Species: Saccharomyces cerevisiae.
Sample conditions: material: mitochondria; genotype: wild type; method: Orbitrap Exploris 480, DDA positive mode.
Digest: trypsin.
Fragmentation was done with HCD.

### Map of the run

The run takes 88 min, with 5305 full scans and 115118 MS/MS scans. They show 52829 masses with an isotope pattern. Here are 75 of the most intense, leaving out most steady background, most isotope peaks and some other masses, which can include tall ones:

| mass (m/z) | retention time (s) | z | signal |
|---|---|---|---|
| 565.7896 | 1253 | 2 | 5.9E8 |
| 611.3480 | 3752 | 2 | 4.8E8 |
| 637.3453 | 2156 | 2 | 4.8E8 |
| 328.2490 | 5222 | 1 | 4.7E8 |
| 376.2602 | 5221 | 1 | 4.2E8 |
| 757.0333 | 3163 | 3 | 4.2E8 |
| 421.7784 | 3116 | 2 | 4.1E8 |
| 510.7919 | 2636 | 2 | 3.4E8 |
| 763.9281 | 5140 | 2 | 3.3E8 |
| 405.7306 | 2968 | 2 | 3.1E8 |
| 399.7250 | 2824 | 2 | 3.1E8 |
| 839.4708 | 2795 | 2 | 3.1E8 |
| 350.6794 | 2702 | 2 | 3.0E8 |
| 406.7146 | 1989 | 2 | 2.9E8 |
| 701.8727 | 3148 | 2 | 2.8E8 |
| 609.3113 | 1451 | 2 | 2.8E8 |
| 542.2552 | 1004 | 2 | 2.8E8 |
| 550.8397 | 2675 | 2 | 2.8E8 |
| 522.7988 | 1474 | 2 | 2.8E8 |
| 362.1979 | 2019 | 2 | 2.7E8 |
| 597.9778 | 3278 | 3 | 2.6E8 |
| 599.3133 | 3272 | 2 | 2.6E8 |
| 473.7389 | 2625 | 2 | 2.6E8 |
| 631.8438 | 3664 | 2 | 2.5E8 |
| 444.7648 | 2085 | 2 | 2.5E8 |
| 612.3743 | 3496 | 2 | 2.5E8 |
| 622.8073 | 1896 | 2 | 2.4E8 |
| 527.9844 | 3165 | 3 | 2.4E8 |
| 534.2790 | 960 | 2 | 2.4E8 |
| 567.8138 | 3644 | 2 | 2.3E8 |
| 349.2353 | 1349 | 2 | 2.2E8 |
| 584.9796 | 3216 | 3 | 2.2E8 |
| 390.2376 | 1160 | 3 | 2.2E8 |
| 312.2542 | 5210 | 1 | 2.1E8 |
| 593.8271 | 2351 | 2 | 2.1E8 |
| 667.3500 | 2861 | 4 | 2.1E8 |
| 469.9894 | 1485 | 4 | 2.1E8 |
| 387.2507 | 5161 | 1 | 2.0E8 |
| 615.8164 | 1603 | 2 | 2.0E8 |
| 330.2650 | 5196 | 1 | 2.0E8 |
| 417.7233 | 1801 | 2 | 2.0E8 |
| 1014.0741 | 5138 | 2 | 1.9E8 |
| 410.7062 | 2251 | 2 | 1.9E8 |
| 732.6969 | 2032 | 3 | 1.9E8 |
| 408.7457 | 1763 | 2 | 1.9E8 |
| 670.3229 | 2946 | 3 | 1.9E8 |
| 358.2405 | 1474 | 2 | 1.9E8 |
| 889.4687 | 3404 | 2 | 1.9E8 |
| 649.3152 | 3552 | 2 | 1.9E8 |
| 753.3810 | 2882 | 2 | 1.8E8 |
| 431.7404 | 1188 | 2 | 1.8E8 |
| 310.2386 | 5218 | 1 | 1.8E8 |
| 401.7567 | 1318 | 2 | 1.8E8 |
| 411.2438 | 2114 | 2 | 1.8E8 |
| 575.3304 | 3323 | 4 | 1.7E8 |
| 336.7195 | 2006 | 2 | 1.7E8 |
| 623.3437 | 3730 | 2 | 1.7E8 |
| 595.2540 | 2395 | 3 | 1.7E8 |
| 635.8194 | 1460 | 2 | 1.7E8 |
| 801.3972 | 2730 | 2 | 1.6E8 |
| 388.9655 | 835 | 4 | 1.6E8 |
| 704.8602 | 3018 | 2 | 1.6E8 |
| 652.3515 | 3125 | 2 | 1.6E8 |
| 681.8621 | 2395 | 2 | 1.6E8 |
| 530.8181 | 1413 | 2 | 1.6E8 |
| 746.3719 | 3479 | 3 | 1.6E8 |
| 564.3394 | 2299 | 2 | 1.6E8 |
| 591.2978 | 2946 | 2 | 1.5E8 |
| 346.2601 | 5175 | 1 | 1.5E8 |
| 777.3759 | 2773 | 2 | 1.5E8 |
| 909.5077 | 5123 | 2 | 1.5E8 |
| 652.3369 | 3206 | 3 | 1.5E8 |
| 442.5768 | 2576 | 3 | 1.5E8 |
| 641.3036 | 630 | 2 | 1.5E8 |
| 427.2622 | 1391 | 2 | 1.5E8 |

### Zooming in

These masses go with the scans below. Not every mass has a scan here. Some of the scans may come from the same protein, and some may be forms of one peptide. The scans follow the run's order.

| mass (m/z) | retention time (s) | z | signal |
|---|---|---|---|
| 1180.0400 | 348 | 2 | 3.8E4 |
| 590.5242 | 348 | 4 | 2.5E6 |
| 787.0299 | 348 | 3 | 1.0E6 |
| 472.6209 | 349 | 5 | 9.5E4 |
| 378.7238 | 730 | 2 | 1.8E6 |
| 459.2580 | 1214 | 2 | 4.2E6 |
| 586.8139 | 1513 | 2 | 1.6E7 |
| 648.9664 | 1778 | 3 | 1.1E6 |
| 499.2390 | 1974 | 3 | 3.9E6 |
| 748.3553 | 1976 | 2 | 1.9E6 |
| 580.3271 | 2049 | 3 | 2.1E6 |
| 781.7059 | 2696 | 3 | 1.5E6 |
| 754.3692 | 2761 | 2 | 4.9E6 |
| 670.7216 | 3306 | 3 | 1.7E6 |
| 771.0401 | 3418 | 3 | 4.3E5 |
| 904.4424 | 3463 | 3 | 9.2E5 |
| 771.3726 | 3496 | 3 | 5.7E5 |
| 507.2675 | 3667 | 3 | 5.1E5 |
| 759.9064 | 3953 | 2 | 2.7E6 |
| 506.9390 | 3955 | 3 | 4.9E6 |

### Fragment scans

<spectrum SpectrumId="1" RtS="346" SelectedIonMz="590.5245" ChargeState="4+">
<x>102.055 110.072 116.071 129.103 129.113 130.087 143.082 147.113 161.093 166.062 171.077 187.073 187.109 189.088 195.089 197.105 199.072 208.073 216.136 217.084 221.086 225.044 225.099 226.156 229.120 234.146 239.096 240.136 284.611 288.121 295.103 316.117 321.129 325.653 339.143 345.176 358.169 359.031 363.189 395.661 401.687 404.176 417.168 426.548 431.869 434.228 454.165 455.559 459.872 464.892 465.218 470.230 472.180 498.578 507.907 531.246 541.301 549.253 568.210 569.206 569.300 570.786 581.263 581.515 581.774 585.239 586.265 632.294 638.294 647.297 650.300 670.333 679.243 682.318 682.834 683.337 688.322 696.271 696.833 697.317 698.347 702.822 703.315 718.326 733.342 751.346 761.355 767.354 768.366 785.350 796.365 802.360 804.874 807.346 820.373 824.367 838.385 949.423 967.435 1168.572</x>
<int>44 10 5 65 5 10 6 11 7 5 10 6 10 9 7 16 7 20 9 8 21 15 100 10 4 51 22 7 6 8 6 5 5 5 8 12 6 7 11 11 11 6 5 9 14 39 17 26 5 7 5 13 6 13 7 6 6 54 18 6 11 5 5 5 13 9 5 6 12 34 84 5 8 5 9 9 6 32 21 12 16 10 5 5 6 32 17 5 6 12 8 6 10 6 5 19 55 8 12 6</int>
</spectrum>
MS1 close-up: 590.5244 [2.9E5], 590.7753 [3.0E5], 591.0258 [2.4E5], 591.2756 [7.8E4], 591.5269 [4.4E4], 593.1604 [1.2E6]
Peptide: SHNDNQKPKEDVESTTDAESK - 0.99
Source protein: Large ribosomal subunit protein uL10m (MRPL11, P36521)
Peak assignments: 102.055 immonium E | 110.072 immonium H | 129.103 y1-H2O | 130.087 y1-NH3 | 147.113 y1 | 161.093 internal ST-CO | 171.077 internal ST-H2O | 187.073 internal DA | 189.088 internal ST | 197.105 a2 | 199.072 internal ES-H2O | 216.136 y2-H2O | 217.084 internal ES | 225.099 b2 | 226.156 internal KP | 229.120 internal VE | 234.146 y2 | 284.611 b5++ | 288.121 internal TDA | 316.117 internal DAE | 321.129 b3-H2O | 325.653 y6++ | 339.143 b3 | 345.176 y3-H2O | 363.189 y3 | 404.176 b7-NH3++ | 431.869 b11+++ | 434.228 y4 | 454.165 b4 | 464.892 b12+++ | 470.230 internal PKED | 472.180 internal NDNQ | 507.907 b13+++ | 531.246 y5-H2O | 549.253 y5 | 568.210 b5 | 569.300 internal PKEDV | 581.263 b10-NH3++ | 586.265 parent-NH3++++ | 632.294 y6-H2O | 638.294 b11-H2O++ | 647.297 b11++ | 650.300 y6 | 679.243 b6-NH3 | 688.322 b12-NH3++ | 696.271 b6 | 696.833 b12++ | 733.342 y7-H2O | 751.346 y7 | 761.355 b13++ | 768.366 y14++ | 796.365 b14-NH3++ | 804.874 b14++ | 807.346 b7-NH3 | 820.373 y8-H2O | 824.367 b7 | 838.385 y8 | 949.423 y9-H2O | 967.435 y9

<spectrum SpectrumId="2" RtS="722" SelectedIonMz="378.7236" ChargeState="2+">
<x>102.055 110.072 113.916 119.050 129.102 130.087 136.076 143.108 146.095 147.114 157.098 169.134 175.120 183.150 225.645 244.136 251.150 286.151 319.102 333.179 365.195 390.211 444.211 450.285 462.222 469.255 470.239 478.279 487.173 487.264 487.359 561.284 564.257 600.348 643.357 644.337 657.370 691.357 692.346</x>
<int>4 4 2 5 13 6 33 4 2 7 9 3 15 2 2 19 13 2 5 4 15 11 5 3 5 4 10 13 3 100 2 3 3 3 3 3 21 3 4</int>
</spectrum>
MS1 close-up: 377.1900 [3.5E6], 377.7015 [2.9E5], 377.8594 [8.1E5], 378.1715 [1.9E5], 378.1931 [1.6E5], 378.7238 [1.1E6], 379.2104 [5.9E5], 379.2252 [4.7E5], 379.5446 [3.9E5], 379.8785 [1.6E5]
Peptide: VGIPSQR - 0.99
Source protein: tRNA threonylcarbamoyladenosine dehydratase 2 (TCD2, P36101)
Peak assignments: 129.102 a2 | 157.098 b2 | 175.120 y1 | 244.136 y4++ | 286.151 y2-NH3 | 390.211 y3 | 469.255 y4-H2O | 470.239 y4-NH3 | 487.264 y4 | 600.348 y5 | 657.370 y6
Apparently also in the isolation window: LHNIPVEGEK/3 at m/z 379.21, with 147.114 y1 | 251.150 b2 | 333.179 y3 | 365.195 b3 | 462.222 y4 | 478.279 b4

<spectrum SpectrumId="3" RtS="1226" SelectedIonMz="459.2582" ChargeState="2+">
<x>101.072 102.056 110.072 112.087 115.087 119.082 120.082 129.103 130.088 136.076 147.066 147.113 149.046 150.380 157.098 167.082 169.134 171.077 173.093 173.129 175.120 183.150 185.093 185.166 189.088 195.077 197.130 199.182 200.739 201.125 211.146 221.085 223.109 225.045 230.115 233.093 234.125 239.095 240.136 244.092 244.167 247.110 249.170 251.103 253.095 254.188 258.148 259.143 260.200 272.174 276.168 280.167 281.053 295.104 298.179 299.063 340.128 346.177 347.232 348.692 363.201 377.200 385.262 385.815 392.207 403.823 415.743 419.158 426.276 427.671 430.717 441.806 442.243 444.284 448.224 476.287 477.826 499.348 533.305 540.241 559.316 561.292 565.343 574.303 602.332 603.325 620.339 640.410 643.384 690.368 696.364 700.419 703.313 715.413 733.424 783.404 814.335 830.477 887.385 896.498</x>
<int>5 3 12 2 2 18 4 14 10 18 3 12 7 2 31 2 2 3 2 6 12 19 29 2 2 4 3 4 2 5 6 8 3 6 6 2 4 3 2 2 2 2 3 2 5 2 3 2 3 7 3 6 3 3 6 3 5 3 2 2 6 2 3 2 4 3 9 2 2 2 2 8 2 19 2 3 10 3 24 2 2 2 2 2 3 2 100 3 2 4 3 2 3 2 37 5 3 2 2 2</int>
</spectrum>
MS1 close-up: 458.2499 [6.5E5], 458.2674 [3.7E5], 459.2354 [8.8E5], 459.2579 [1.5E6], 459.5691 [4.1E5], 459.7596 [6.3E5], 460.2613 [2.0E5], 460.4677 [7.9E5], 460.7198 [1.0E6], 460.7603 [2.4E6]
Peptide: SPISGISTR - 0.99
Source protein: tRNA threonylcarbamoyladenosine dehydratase 2 (TCD2, P36101)
Peak assignments: 112.087 immonium R-NH3 | 157.098 a2 | 167.082 b2-H2O | 171.077 internal ST-H2O | 173.129 internal IS-CO | 175.120 y1 | 183.150 internal PI-CO | 185.093 b2 | 189.088 internal ST | 201.125 internal IS | 211.146 internal PI | 240.136 internal ISG-H2O | 258.148 internal ISG | 259.143 y2-NH3 | 276.168 y2 | 280.167 b3-H2O | 298.179 b3 | 346.177 y3-NH3 | 363.201 y3 | 415.743 y8++ | 476.287 y4 | 533.305 y5 | 602.332 y6-H2O | 620.339 y6 | 715.413 y7-H2O | 733.424 y7 | 830.477 y8

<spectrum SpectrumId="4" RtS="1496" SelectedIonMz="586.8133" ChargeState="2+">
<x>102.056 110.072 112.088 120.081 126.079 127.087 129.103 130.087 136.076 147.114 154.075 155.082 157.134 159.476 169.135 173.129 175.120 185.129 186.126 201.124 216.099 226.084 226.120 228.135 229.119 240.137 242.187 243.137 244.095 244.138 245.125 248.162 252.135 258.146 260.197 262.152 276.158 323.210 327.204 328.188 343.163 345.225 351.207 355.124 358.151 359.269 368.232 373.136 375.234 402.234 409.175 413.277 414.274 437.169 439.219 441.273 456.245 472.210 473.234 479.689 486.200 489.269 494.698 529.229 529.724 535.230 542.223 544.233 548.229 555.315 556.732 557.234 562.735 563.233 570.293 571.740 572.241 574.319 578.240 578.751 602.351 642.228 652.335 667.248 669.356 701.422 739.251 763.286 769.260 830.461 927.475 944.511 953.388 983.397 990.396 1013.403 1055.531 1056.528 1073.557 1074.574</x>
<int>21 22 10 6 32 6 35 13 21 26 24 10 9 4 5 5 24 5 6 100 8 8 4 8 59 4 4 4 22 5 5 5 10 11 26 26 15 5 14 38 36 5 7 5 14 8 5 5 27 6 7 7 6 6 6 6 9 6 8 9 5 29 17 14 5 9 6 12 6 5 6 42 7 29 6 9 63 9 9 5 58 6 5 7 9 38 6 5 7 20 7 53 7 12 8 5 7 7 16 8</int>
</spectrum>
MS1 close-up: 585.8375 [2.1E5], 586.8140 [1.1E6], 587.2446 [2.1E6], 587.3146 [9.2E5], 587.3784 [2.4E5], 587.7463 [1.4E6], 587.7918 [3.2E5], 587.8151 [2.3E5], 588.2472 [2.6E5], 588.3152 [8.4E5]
Peptide: VENEVLNVEK - 0.99
Source protein: Large ribosomal subunit protein uL10m (MRPL11, P36521)
Peak assignments: 102.056 immonium E | 129.103 y1-H2O | 130.087 y1-NH3 | 147.114 y1 | 201.124 a2 | 229.119 b2 | 258.146 y2-H2O | 276.158 y2 | 327.204 internal VLN | 343.163 b3 | 351.207 y6++ | 355.124 internal ENE-H2O | 373.136 internal ENE | 456.245 internal NEVL | 472.210 b4 | 489.269 y4 | 602.351 y5 | 701.422 y6 | 830.461 y7 | 927.475 y8-NH3 | 944.511 y8 | 1055.531 y9-H2O | 1056.528 y9-NH3 | 1073.557 y9

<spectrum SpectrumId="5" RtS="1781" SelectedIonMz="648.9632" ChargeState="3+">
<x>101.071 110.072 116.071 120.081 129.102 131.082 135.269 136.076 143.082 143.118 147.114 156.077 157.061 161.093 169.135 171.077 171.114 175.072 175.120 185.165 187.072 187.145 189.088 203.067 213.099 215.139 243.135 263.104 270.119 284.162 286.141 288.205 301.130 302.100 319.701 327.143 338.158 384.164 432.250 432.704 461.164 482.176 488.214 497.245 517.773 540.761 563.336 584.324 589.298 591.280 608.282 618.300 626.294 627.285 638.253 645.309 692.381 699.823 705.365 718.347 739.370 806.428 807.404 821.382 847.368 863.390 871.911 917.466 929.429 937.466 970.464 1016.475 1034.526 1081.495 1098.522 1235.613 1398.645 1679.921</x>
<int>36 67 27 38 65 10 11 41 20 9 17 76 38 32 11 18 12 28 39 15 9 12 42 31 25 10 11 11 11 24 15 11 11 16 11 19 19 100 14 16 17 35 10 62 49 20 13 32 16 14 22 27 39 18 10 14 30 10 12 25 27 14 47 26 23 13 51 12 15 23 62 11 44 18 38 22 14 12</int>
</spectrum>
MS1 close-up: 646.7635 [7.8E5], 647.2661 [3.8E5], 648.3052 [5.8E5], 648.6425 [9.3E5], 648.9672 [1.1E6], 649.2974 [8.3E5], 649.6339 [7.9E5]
Peptide: SDTDKYHQYDEQFIR - 0.99
Source protein: tRNA threonylcarbamoyladenosine dehydratase 2 (TCD2, P36101)
Peak assignments: 101.071 immonium Q | 110.072 immonium H | 120.081 immonium F | 136.076 immonium Y | 175.072 a2 | 175.120 y1 | 203.067 b2 | 288.205 y2 | 488.214 b8++ | 540.761 y8-H2O++ | 563.336 y4 | 618.300 y9++ | 692.381 y5 | 699.823 y10++ | 807.404 y6 | 821.382 y12++ | 847.368 b7 | 863.390 y13-NH3++ | 871.911 y13++ | 929.429 y14++ | 970.464 y7 | 1081.495 y8-NH3 | 1098.522 y8 | 1398.645 y10

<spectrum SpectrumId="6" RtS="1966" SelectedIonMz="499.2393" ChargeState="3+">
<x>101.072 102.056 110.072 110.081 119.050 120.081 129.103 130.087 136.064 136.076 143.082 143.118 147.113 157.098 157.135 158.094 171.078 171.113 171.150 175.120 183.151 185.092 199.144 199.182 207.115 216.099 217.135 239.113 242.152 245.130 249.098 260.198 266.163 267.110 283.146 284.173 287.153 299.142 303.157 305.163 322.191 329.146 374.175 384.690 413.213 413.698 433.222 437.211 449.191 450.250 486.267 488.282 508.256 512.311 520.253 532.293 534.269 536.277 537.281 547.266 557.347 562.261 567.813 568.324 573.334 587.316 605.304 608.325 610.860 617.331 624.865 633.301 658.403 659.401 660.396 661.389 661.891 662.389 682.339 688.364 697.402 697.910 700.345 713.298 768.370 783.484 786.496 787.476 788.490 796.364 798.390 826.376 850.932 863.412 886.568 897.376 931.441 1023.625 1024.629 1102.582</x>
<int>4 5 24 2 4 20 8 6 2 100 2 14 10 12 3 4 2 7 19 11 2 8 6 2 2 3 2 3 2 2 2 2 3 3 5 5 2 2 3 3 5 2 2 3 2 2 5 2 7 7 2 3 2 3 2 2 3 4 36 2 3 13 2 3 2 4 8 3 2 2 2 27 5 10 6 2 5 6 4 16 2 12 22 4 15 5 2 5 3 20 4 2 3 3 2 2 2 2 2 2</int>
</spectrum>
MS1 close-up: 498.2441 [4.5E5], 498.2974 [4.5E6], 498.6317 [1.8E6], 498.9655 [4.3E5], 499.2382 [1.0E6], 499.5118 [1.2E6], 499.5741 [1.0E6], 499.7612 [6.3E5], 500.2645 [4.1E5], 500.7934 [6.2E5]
Peptide: FREEAYYSQFR - 0.99
Source protein: tRNA threonylcarbamoyladenosine dehydratase 2 (TCD2, P36101)
Peak assignments: 101.072 immonium Q | 102.056 immonium E | 120.081 immonium F | 136.076 immonium Y | 158.094 y1-NH3 | 175.120 y1 | 216.099 internal SQ | 287.153 b2-NH3 | 305.163 y2-NH3 | 322.191 y2 | 433.222 b3 | 450.250 y3 | 520.253 y4-NH3 | 534.269 a4 | 537.281 y4 | 562.261 b4 | 605.304 a5 | 633.301 b5 | 682.339 y5-H2O | 700.345 y5 | 768.370 a6 | 796.364 b6 | 863.412 y6

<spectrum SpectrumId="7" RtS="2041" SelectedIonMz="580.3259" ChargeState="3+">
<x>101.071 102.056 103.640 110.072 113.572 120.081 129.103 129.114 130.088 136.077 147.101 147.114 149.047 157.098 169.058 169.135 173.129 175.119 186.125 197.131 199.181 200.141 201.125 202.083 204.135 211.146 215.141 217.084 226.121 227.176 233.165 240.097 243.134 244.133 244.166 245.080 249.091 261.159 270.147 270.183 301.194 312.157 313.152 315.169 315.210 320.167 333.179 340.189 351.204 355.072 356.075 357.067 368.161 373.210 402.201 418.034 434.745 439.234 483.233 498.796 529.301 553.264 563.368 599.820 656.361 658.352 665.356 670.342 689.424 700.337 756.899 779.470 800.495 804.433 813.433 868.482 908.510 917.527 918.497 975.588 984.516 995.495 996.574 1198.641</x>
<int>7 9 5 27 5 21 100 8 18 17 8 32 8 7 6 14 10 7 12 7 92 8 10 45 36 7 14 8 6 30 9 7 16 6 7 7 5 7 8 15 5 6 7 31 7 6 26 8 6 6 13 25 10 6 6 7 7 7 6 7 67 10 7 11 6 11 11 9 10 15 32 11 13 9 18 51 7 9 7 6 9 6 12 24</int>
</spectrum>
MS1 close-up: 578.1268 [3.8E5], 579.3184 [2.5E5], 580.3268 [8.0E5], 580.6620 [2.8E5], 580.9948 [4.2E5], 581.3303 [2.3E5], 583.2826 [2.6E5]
Peptide: ILSNISDKPLEPVEGK - 0.99
Source protein: tRNA threonylcarbamoyladenosine dehydratase 2 (TCD2, P36101)
Peak assignments: 102.056 immonium E | 129.103 y1-H2O | 130.088 y1-NH3 | 147.114 y1 | 169.135 internal PV-CO | 173.129 internal LS-CO | 186.125 y2-H2O | 197.131 internal PV | 199.181 a2 | 201.125 internal LS | 202.083 internal SN | 204.135 y2 | 211.146 internal PL | 215.141 internal LE-CO | 227.176 b2 | 243.134 internal LE | 315.169 y3-H2O | 333.179 y3 | 340.189 internal PLE | 402.201 internal SNIS | 434.745 y8++ | 498.796 y9++ | 529.301 y5 | 599.820 y11++ | 656.361 y12++ | 658.352 y6 | 665.356 internal PLEPVE | 756.899 y14++ | 804.433 y15-H2O++ | 813.433 y15++ | 868.482 y8 | 996.574 y9 | 1198.641 y11

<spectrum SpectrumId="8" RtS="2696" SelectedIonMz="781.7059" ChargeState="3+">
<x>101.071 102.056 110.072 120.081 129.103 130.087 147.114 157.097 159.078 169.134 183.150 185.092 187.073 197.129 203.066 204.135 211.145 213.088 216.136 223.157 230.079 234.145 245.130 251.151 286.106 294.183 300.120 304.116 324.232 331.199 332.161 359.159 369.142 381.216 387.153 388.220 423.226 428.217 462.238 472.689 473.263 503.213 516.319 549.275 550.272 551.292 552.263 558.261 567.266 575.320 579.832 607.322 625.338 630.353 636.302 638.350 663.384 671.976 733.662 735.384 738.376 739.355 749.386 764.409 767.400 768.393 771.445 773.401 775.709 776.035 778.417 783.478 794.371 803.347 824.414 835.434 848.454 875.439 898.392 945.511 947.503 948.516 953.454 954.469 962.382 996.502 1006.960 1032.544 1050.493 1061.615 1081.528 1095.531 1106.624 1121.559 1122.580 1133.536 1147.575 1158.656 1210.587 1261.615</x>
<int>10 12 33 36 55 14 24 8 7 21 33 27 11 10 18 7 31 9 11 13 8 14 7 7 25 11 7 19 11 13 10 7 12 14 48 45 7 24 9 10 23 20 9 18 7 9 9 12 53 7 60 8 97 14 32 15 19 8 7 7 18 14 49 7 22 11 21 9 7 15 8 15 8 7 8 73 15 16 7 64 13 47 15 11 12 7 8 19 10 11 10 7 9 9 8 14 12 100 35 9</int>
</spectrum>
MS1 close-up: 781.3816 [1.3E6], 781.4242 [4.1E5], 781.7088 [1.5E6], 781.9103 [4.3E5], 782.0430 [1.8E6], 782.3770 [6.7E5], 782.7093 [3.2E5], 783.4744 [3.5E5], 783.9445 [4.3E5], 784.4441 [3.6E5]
Peptide: HLM(ox)ENSSM(ox)IFFVHYNNLSK - 0.90
Source protein: Large ribosomal subunit protein uL10m (MRPL11, P36521)
Peak assignments: 102.056 immonium E | 110.072 immonium H | 120.081 immonium F | 129.103 y1-H2O | 130.087 y1-NH3 | 147.114 y1 | 216.136 y2-H2O | 223.157 a2 | 234.145 y2 | 251.151 b2 | 472.689 b8-H2O++ | 575.320 y5 | 738.376 y6 | 775.709 parent-H2O+++ | 776.035 parent-NH3+++ | 794.371 b13-H2O++ | 803.347 b13++ | 875.439 y7 | 962.382 b8 | 1121.559 y9
Apparently also in the isolation window: KSPDPIEGEQNDSPVLSSWEK/3 at m/z 781.38, with 428.217 b4 | 462.238 y3 | 636.302 y5 | 638.350 b6 | 749.386 y6 | 767.400 b7 | 824.414 b8 | 848.454 y7 | 945.511 y8 | 953.454 b9 | 1032.544 y9 | 1261.615 y11

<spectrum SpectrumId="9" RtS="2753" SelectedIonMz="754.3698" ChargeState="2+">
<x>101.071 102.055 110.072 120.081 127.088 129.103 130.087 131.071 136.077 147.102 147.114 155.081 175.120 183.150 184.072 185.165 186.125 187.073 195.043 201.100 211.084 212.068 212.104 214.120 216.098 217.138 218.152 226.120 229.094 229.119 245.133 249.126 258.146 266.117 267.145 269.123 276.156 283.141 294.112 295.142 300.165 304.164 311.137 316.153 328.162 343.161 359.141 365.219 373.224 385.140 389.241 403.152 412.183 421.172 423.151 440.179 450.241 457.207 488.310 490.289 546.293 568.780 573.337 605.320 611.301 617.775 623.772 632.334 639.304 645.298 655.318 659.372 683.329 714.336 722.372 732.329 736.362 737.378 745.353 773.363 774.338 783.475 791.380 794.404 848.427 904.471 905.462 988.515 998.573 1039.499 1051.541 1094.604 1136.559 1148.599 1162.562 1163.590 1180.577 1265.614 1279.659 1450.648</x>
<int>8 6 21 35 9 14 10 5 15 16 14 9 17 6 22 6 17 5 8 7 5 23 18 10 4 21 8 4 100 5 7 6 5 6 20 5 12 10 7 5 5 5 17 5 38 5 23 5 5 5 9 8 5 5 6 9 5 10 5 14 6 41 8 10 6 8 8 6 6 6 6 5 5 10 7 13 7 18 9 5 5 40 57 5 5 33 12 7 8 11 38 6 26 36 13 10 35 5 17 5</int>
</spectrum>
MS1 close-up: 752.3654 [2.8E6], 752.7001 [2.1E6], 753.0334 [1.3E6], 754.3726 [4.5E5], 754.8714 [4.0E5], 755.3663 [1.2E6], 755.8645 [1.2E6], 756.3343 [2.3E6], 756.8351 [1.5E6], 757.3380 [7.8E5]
Peptide: NNVEFLGEDTIEK - 0.99
Source protein: tRNA threonylcarbamoyladenosine dehydratase 2 (TCD2, P36101)
Peak assignments: 102.055 immonium E | 120.081 immonium F | 129.103 y1-H2O | 130.087 y1-NH3 | 147.114 y1 | 186.125 internal NV-CO | 187.073 internal GE | 201.100 a2 | 211.084 b2-H2O | 212.068 b2-NH3 | 214.120 internal NV | 229.094 b2 | 229.119 internal VE | 258.146 y2-H2O | 276.156 y2 | 300.165 a3 | 311.137 b3-NH3 | 328.162 b3 | 343.161 internal NVE | 389.241 y3 | 440.179 b4-NH3 | 457.207 b4 | 490.289 y4 | 605.320 y5 | 773.363 y7-H2O | 791.380 y7 | 904.471 y8 | 1051.541 y9 | 1162.562 y10-H2O | 1180.577 y10 | 1279.659 y11

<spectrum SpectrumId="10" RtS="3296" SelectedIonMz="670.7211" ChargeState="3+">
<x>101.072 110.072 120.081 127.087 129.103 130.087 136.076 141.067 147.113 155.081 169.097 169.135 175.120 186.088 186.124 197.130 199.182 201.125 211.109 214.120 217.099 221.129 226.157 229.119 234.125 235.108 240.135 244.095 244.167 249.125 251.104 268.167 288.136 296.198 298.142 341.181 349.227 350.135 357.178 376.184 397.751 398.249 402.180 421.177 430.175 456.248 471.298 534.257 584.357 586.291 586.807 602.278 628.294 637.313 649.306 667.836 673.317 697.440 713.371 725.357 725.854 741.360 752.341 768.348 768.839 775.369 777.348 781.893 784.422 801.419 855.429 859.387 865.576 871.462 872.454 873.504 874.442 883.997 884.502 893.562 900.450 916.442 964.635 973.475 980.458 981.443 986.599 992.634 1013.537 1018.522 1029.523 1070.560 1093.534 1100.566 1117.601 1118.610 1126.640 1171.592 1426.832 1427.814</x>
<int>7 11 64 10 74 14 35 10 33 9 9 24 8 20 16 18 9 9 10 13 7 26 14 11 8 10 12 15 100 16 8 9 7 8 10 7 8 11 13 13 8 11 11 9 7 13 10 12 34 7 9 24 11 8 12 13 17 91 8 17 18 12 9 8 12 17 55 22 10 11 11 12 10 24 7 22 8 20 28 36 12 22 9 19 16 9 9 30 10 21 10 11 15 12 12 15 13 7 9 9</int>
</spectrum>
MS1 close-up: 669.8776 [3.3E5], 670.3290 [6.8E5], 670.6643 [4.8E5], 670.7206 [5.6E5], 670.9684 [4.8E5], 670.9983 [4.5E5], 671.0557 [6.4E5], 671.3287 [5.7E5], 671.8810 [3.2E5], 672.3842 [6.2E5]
Peptide: RGILSGIPVVFSAEKPDPK - 0.99
Source protein: tRNA threonylcarbamoyladenosine dehydratase 2 (TCD2, P36101)
Peak assignments: 120.081 immonium F | 129.103 y1-H2O | 130.087 y1-NH3 | 147.113 y1 | 226.157 y2-H2O | 244.167 y2 | 268.167 internal GIP | 296.198 internal PVV | 341.181 y3-H2O | 349.227 b7++ | 397.751 b8++ | 456.248 y4 | 584.357 b6 | 697.440 b7 | 784.422 y7 | 871.462 y8 | 883.997 b17++ | 884.502 b17++ iso1 | 893.562 b9 | 964.635 a10 | 992.634 b10 | 1018.522 y9 | 1100.566 y10-NH3 | 1117.601 y10 | 1118.610 y10 iso1 | 1426.832 b14

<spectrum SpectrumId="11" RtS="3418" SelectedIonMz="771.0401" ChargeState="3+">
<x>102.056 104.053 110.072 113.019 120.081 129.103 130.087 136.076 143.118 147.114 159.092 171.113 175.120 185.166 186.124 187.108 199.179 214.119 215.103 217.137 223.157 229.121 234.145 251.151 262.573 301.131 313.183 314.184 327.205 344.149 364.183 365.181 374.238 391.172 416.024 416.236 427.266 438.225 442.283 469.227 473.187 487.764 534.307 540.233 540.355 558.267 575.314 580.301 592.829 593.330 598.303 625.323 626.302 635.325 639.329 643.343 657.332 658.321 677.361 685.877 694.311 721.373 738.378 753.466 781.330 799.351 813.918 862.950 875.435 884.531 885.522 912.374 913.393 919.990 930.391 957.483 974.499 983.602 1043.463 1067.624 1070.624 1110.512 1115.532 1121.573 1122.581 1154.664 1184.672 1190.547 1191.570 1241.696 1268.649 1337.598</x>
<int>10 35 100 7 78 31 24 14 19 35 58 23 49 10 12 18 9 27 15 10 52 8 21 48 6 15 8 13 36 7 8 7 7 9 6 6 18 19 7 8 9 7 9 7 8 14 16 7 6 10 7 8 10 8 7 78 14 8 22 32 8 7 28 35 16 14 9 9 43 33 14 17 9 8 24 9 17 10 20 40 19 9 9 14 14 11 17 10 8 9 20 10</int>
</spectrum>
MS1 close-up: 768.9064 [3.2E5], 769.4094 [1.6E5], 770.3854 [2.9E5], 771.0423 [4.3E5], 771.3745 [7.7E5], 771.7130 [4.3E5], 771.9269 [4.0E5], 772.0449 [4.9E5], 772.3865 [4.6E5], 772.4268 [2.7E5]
Relative to scan 8, this peptide measures about 32.00 Da lighter. The peaks in common include scan 8's b2, y1, y2, y5, y6, y7 and y9. Shifted by that mass: that scan's b8 to 930.391.
Peptide: HLMENSSMIFFVHYNNLSK - 0.99
Source protein: Large ribosomal subunit protein uL10m (MRPL11, P36521)
Peak assignments: 102.056 immonium E | 104.053 immonium M | 110.072 immonium H | 120.081 immonium F | 129.103 y1-H2O | 130.087 y1-NH3 | 136.076 immonium Y | 147.114 y1 | 223.157 a2 | 234.145 y2 | 251.151 b2 | 301.131 internal HY | 364.183 b3-H2O | 391.172 b7-H2O++ | 438.225 y7++ | 487.764 y8++ | 575.314 y5 | 626.302 y10-NH3++ | 694.311 b6-H2O | 738.378 y6 | 781.330 b7-H2O | 799.351 b7 | 875.435 y7 | 912.374 b8-H2O | 930.391 b8 | 957.483 y8-NH3 | 974.499 y8 | 1043.463 b9 | 1121.573 y9 | 1122.581 y9 iso1 | 1190.547 b10 | 1268.649 y10 | 1337.598 b11

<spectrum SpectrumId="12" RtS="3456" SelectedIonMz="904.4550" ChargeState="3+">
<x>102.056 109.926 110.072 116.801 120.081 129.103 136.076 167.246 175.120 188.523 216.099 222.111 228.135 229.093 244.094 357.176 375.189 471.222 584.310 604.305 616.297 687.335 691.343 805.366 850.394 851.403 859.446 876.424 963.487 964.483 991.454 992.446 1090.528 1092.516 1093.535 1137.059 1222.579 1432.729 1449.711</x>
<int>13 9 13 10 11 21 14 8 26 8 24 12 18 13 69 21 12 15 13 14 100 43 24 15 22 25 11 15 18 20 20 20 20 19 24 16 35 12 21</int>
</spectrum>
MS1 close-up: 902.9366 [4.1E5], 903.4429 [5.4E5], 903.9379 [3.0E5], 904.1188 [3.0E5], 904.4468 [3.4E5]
Peptide: no confident match
Part of the spectrum fits: NELNLEELYAPENEK/2 at m/z 902.94, with 244.094 b2 | 357.176 b3 | 471.222 b4 | 616.297 y5 | 687.335 y6 | 850.394 y7 | 1092.516 y9

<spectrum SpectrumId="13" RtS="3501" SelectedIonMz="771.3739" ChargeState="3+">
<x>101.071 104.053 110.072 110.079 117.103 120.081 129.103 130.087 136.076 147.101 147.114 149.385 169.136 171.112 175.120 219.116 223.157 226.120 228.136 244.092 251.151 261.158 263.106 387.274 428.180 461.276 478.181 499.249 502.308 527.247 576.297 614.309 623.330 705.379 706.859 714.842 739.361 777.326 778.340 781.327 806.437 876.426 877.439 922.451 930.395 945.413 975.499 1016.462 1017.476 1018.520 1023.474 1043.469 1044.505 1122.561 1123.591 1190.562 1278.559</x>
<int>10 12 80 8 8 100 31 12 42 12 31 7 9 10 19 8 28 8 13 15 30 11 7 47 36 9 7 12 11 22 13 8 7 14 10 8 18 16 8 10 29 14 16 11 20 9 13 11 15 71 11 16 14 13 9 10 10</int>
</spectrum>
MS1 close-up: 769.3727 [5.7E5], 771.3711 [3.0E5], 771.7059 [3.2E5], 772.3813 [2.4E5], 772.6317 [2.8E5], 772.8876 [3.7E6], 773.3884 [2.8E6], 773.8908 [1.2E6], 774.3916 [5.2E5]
Relative to scan 11, this peptide measures about 1.00 Da heavier. Shared peaks include that scan's b2, b8, b9 and y1. Moved by the same mass: scan 11's y7 to 876.426, y8 to 975.499, y9 to 1122.561.
Peptide: HLMENSSMIFFVHYN(deam)NLSK - 0.90 / HLMENSSMIFFVHYNN(deam)LSK - 0.10
The fragments leave the site open.
Source protein: Large ribosomal subunit protein uL10m (MRPL11, P36521)
Peak assignments, assuming the first: 104.053 immonium M | 110.072 immonium H | 120.081 immonium F | 129.103 y1-H2O | 130.087 y1-NH3 | 136.076 immonium Y | 147.114 y1 | 223.157 a2 | 228.136 internal NL | 244.092 internal EN | 251.151 b2 | 461.276 y4 | 576.297 y5 | 739.361 y6 | 781.327 b7-H2O | 876.426 y7 | 930.395 b8 | 975.499 y8 | 1043.469 b9 | 1122.561 y9

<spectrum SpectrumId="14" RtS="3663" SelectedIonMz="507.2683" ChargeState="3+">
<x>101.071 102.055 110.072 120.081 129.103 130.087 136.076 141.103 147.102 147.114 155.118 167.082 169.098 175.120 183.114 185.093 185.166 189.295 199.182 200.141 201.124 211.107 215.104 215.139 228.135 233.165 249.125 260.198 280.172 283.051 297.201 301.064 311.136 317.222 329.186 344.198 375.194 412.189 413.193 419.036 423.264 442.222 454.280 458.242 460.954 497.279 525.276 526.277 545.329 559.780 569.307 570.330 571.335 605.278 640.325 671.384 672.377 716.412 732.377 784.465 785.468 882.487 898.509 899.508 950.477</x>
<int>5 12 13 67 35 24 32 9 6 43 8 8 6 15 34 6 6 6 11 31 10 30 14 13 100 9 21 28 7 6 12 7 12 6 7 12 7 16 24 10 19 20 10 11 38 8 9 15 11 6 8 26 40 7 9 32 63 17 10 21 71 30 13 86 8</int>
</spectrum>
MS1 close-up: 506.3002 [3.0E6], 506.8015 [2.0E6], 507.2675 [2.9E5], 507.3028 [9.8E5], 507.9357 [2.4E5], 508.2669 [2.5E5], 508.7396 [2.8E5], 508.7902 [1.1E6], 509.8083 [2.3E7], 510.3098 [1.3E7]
Peptide: VDLLEFAYN(deam)HGIK - 0.99
Source protein: tRNA threonylcarbamoyladenosine dehydratase 2 (TCD2, P36101)
Peak assignments: 102.055 immonium E | 110.072 immonium H | 120.081 immonium F | 129.103 y1-H2O | 130.087 y1-NH3 | 136.076 immonium Y | 147.114 y1 | 215.104 b2 | 260.198 y2 | 317.222 y3 | 423.264 b4-H2O | 454.280 y4 | 569.307 y5 | 732.377 y6 | 950.477 y8

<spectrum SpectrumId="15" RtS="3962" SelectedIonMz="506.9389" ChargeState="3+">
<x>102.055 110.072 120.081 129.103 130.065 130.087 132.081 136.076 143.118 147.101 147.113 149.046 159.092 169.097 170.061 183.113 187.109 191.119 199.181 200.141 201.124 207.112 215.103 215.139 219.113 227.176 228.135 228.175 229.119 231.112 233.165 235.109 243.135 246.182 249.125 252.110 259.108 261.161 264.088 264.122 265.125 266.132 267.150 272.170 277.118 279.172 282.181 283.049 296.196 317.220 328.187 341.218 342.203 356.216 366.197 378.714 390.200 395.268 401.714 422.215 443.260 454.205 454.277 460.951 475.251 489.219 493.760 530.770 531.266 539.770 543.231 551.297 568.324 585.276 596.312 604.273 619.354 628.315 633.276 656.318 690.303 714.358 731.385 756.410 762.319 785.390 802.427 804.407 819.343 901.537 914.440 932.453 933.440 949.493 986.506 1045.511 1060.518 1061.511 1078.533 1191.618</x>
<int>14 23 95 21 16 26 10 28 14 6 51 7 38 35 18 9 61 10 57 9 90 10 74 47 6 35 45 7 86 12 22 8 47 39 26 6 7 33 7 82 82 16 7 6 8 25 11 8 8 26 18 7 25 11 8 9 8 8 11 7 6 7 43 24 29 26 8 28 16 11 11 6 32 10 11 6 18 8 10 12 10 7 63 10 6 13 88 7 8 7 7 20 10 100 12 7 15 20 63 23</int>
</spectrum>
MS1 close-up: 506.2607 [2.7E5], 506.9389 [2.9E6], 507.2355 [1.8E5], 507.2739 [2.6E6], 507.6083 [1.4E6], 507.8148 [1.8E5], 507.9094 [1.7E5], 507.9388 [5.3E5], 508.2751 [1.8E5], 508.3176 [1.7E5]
Against scan 14, the neutral mass is about 0.99 Da lighter. Recurring here: scan 14's b2, y1, y3 and y4. Shifted by that mass: that scan's y5 to 568.324, y6 to 731.385, y8 to 949.493.
Peptide: VDLLEFAYNHGIK - 0.99
Source protein: tRNA threonylcarbamoyladenosine dehydratase 2 (TCD2, P36101)
Peak assignments: 102.055 immonium E | 110.072 immonium H | 120.081 immonium F | 129.103 y1-H2O | 130.087 y1-NH3 | 136.076 immonium Y | 147.113 y1 | 187.109 a2 | 191.119 internal FA-CO | 199.181 internal LL-CO | 201.124 internal DL-CO | 207.112 internal AY-CO | 215.103 b2 | 215.139 internal LE-CO | 219.113 internal FA | 227.176 internal LL | 229.119 internal DL | 235.109 internal AY | 243.135 internal LE | 249.125 internal EF-CO | 252.110 internal NH | 259.108 internal EF-H2O | 277.118 internal EF | 317.220 y3 | 328.187 b3 | 342.203 internal DLL | 356.216 internal LLE | 366.197 y6++ | 390.200 internal LEF | 401.714 y7++ | 422.215 internal NHGI | 454.277 y4 | 475.251 y8++ | 530.770 y9-H2O++ | 539.770 y9++ | 551.297 y5-NH3 | 568.324 y5 | 596.312 y10++ | 714.358 y6-NH3 | 731.385 y6 | 785.390 y7-NH3 | 802.427 y7 | 949.493 y8 | 1060.518 y9-H2O | 1061.511 y9-NH3 | 1078.533 y9 | 1191.618 y10

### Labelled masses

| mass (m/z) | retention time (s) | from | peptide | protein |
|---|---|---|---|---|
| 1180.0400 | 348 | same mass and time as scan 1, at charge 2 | SHNDNQKPKEDVESTTDAESK | MRPL11 |
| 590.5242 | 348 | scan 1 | SHNDNQKPKEDVESTTDAESK | MRPL11 |
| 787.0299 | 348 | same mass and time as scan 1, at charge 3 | SHNDNQKPKEDVESTTDAESK | MRPL11 |
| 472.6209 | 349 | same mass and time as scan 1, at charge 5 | SHNDNQKPKEDVESTTDAESK | MRPL11 |
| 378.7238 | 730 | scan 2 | VGIPSQR | TCD2 |
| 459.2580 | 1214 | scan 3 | SPISGISTR | TCD2 |
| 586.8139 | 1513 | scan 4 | VENEVLNVEK | MRPL11 |
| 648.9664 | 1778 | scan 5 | SDTDKYHQYDEQFIR | TCD2 |
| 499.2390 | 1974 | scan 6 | FREEAYYSQFR | TCD2 |
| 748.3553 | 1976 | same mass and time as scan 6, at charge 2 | FREEAYYSQFR | TCD2 |
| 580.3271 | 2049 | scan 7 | ILSNISDKPLEPVEGK | TCD2 |
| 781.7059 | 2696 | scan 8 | HLM(ox)ENSSM(ox)IFFVHYNNLSK | MRPL11 |
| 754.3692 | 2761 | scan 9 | NNVEFLGEDTIEK | TCD2 |
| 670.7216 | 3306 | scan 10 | RGILSGIPVVFSAEKPDPK | TCD2 |
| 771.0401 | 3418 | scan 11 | HLMENSSMIFFVHYNNLSK | MRPL11 |
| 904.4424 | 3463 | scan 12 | unknown | - |
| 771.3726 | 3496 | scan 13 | HLMENSSMIFFVHYN(deam)NLSK (site uncertain) | MRPL11 |
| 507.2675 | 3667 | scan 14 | VDLLEFAYN(deam)HGIK | TCD2 |
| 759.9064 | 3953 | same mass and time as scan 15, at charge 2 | VDLLEFAYNHGIK | TCD2 |
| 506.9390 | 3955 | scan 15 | VDLLEFAYNHGIK | TCD2 |

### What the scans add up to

- Scans 1, 4, 8, 11 and 13: 3 peptides of Large ribosomal subunit protein uL10m (MRPL11, P36521). These scans cover residues 59-77, 171-180 and 226-246 of its 249 residues.
- Scans 2, 3, 5, 6, 7, 9, 10, 14 and 15: 8 peptides of tRNA threonylcarbamoyladenosine dehydratase 2 (TCD2, P36101). These scans cover residues 52-66, 71-83, 194-206, 246-264, 313-328, 348-354, 374-382 and 437-447 of its 447 residues.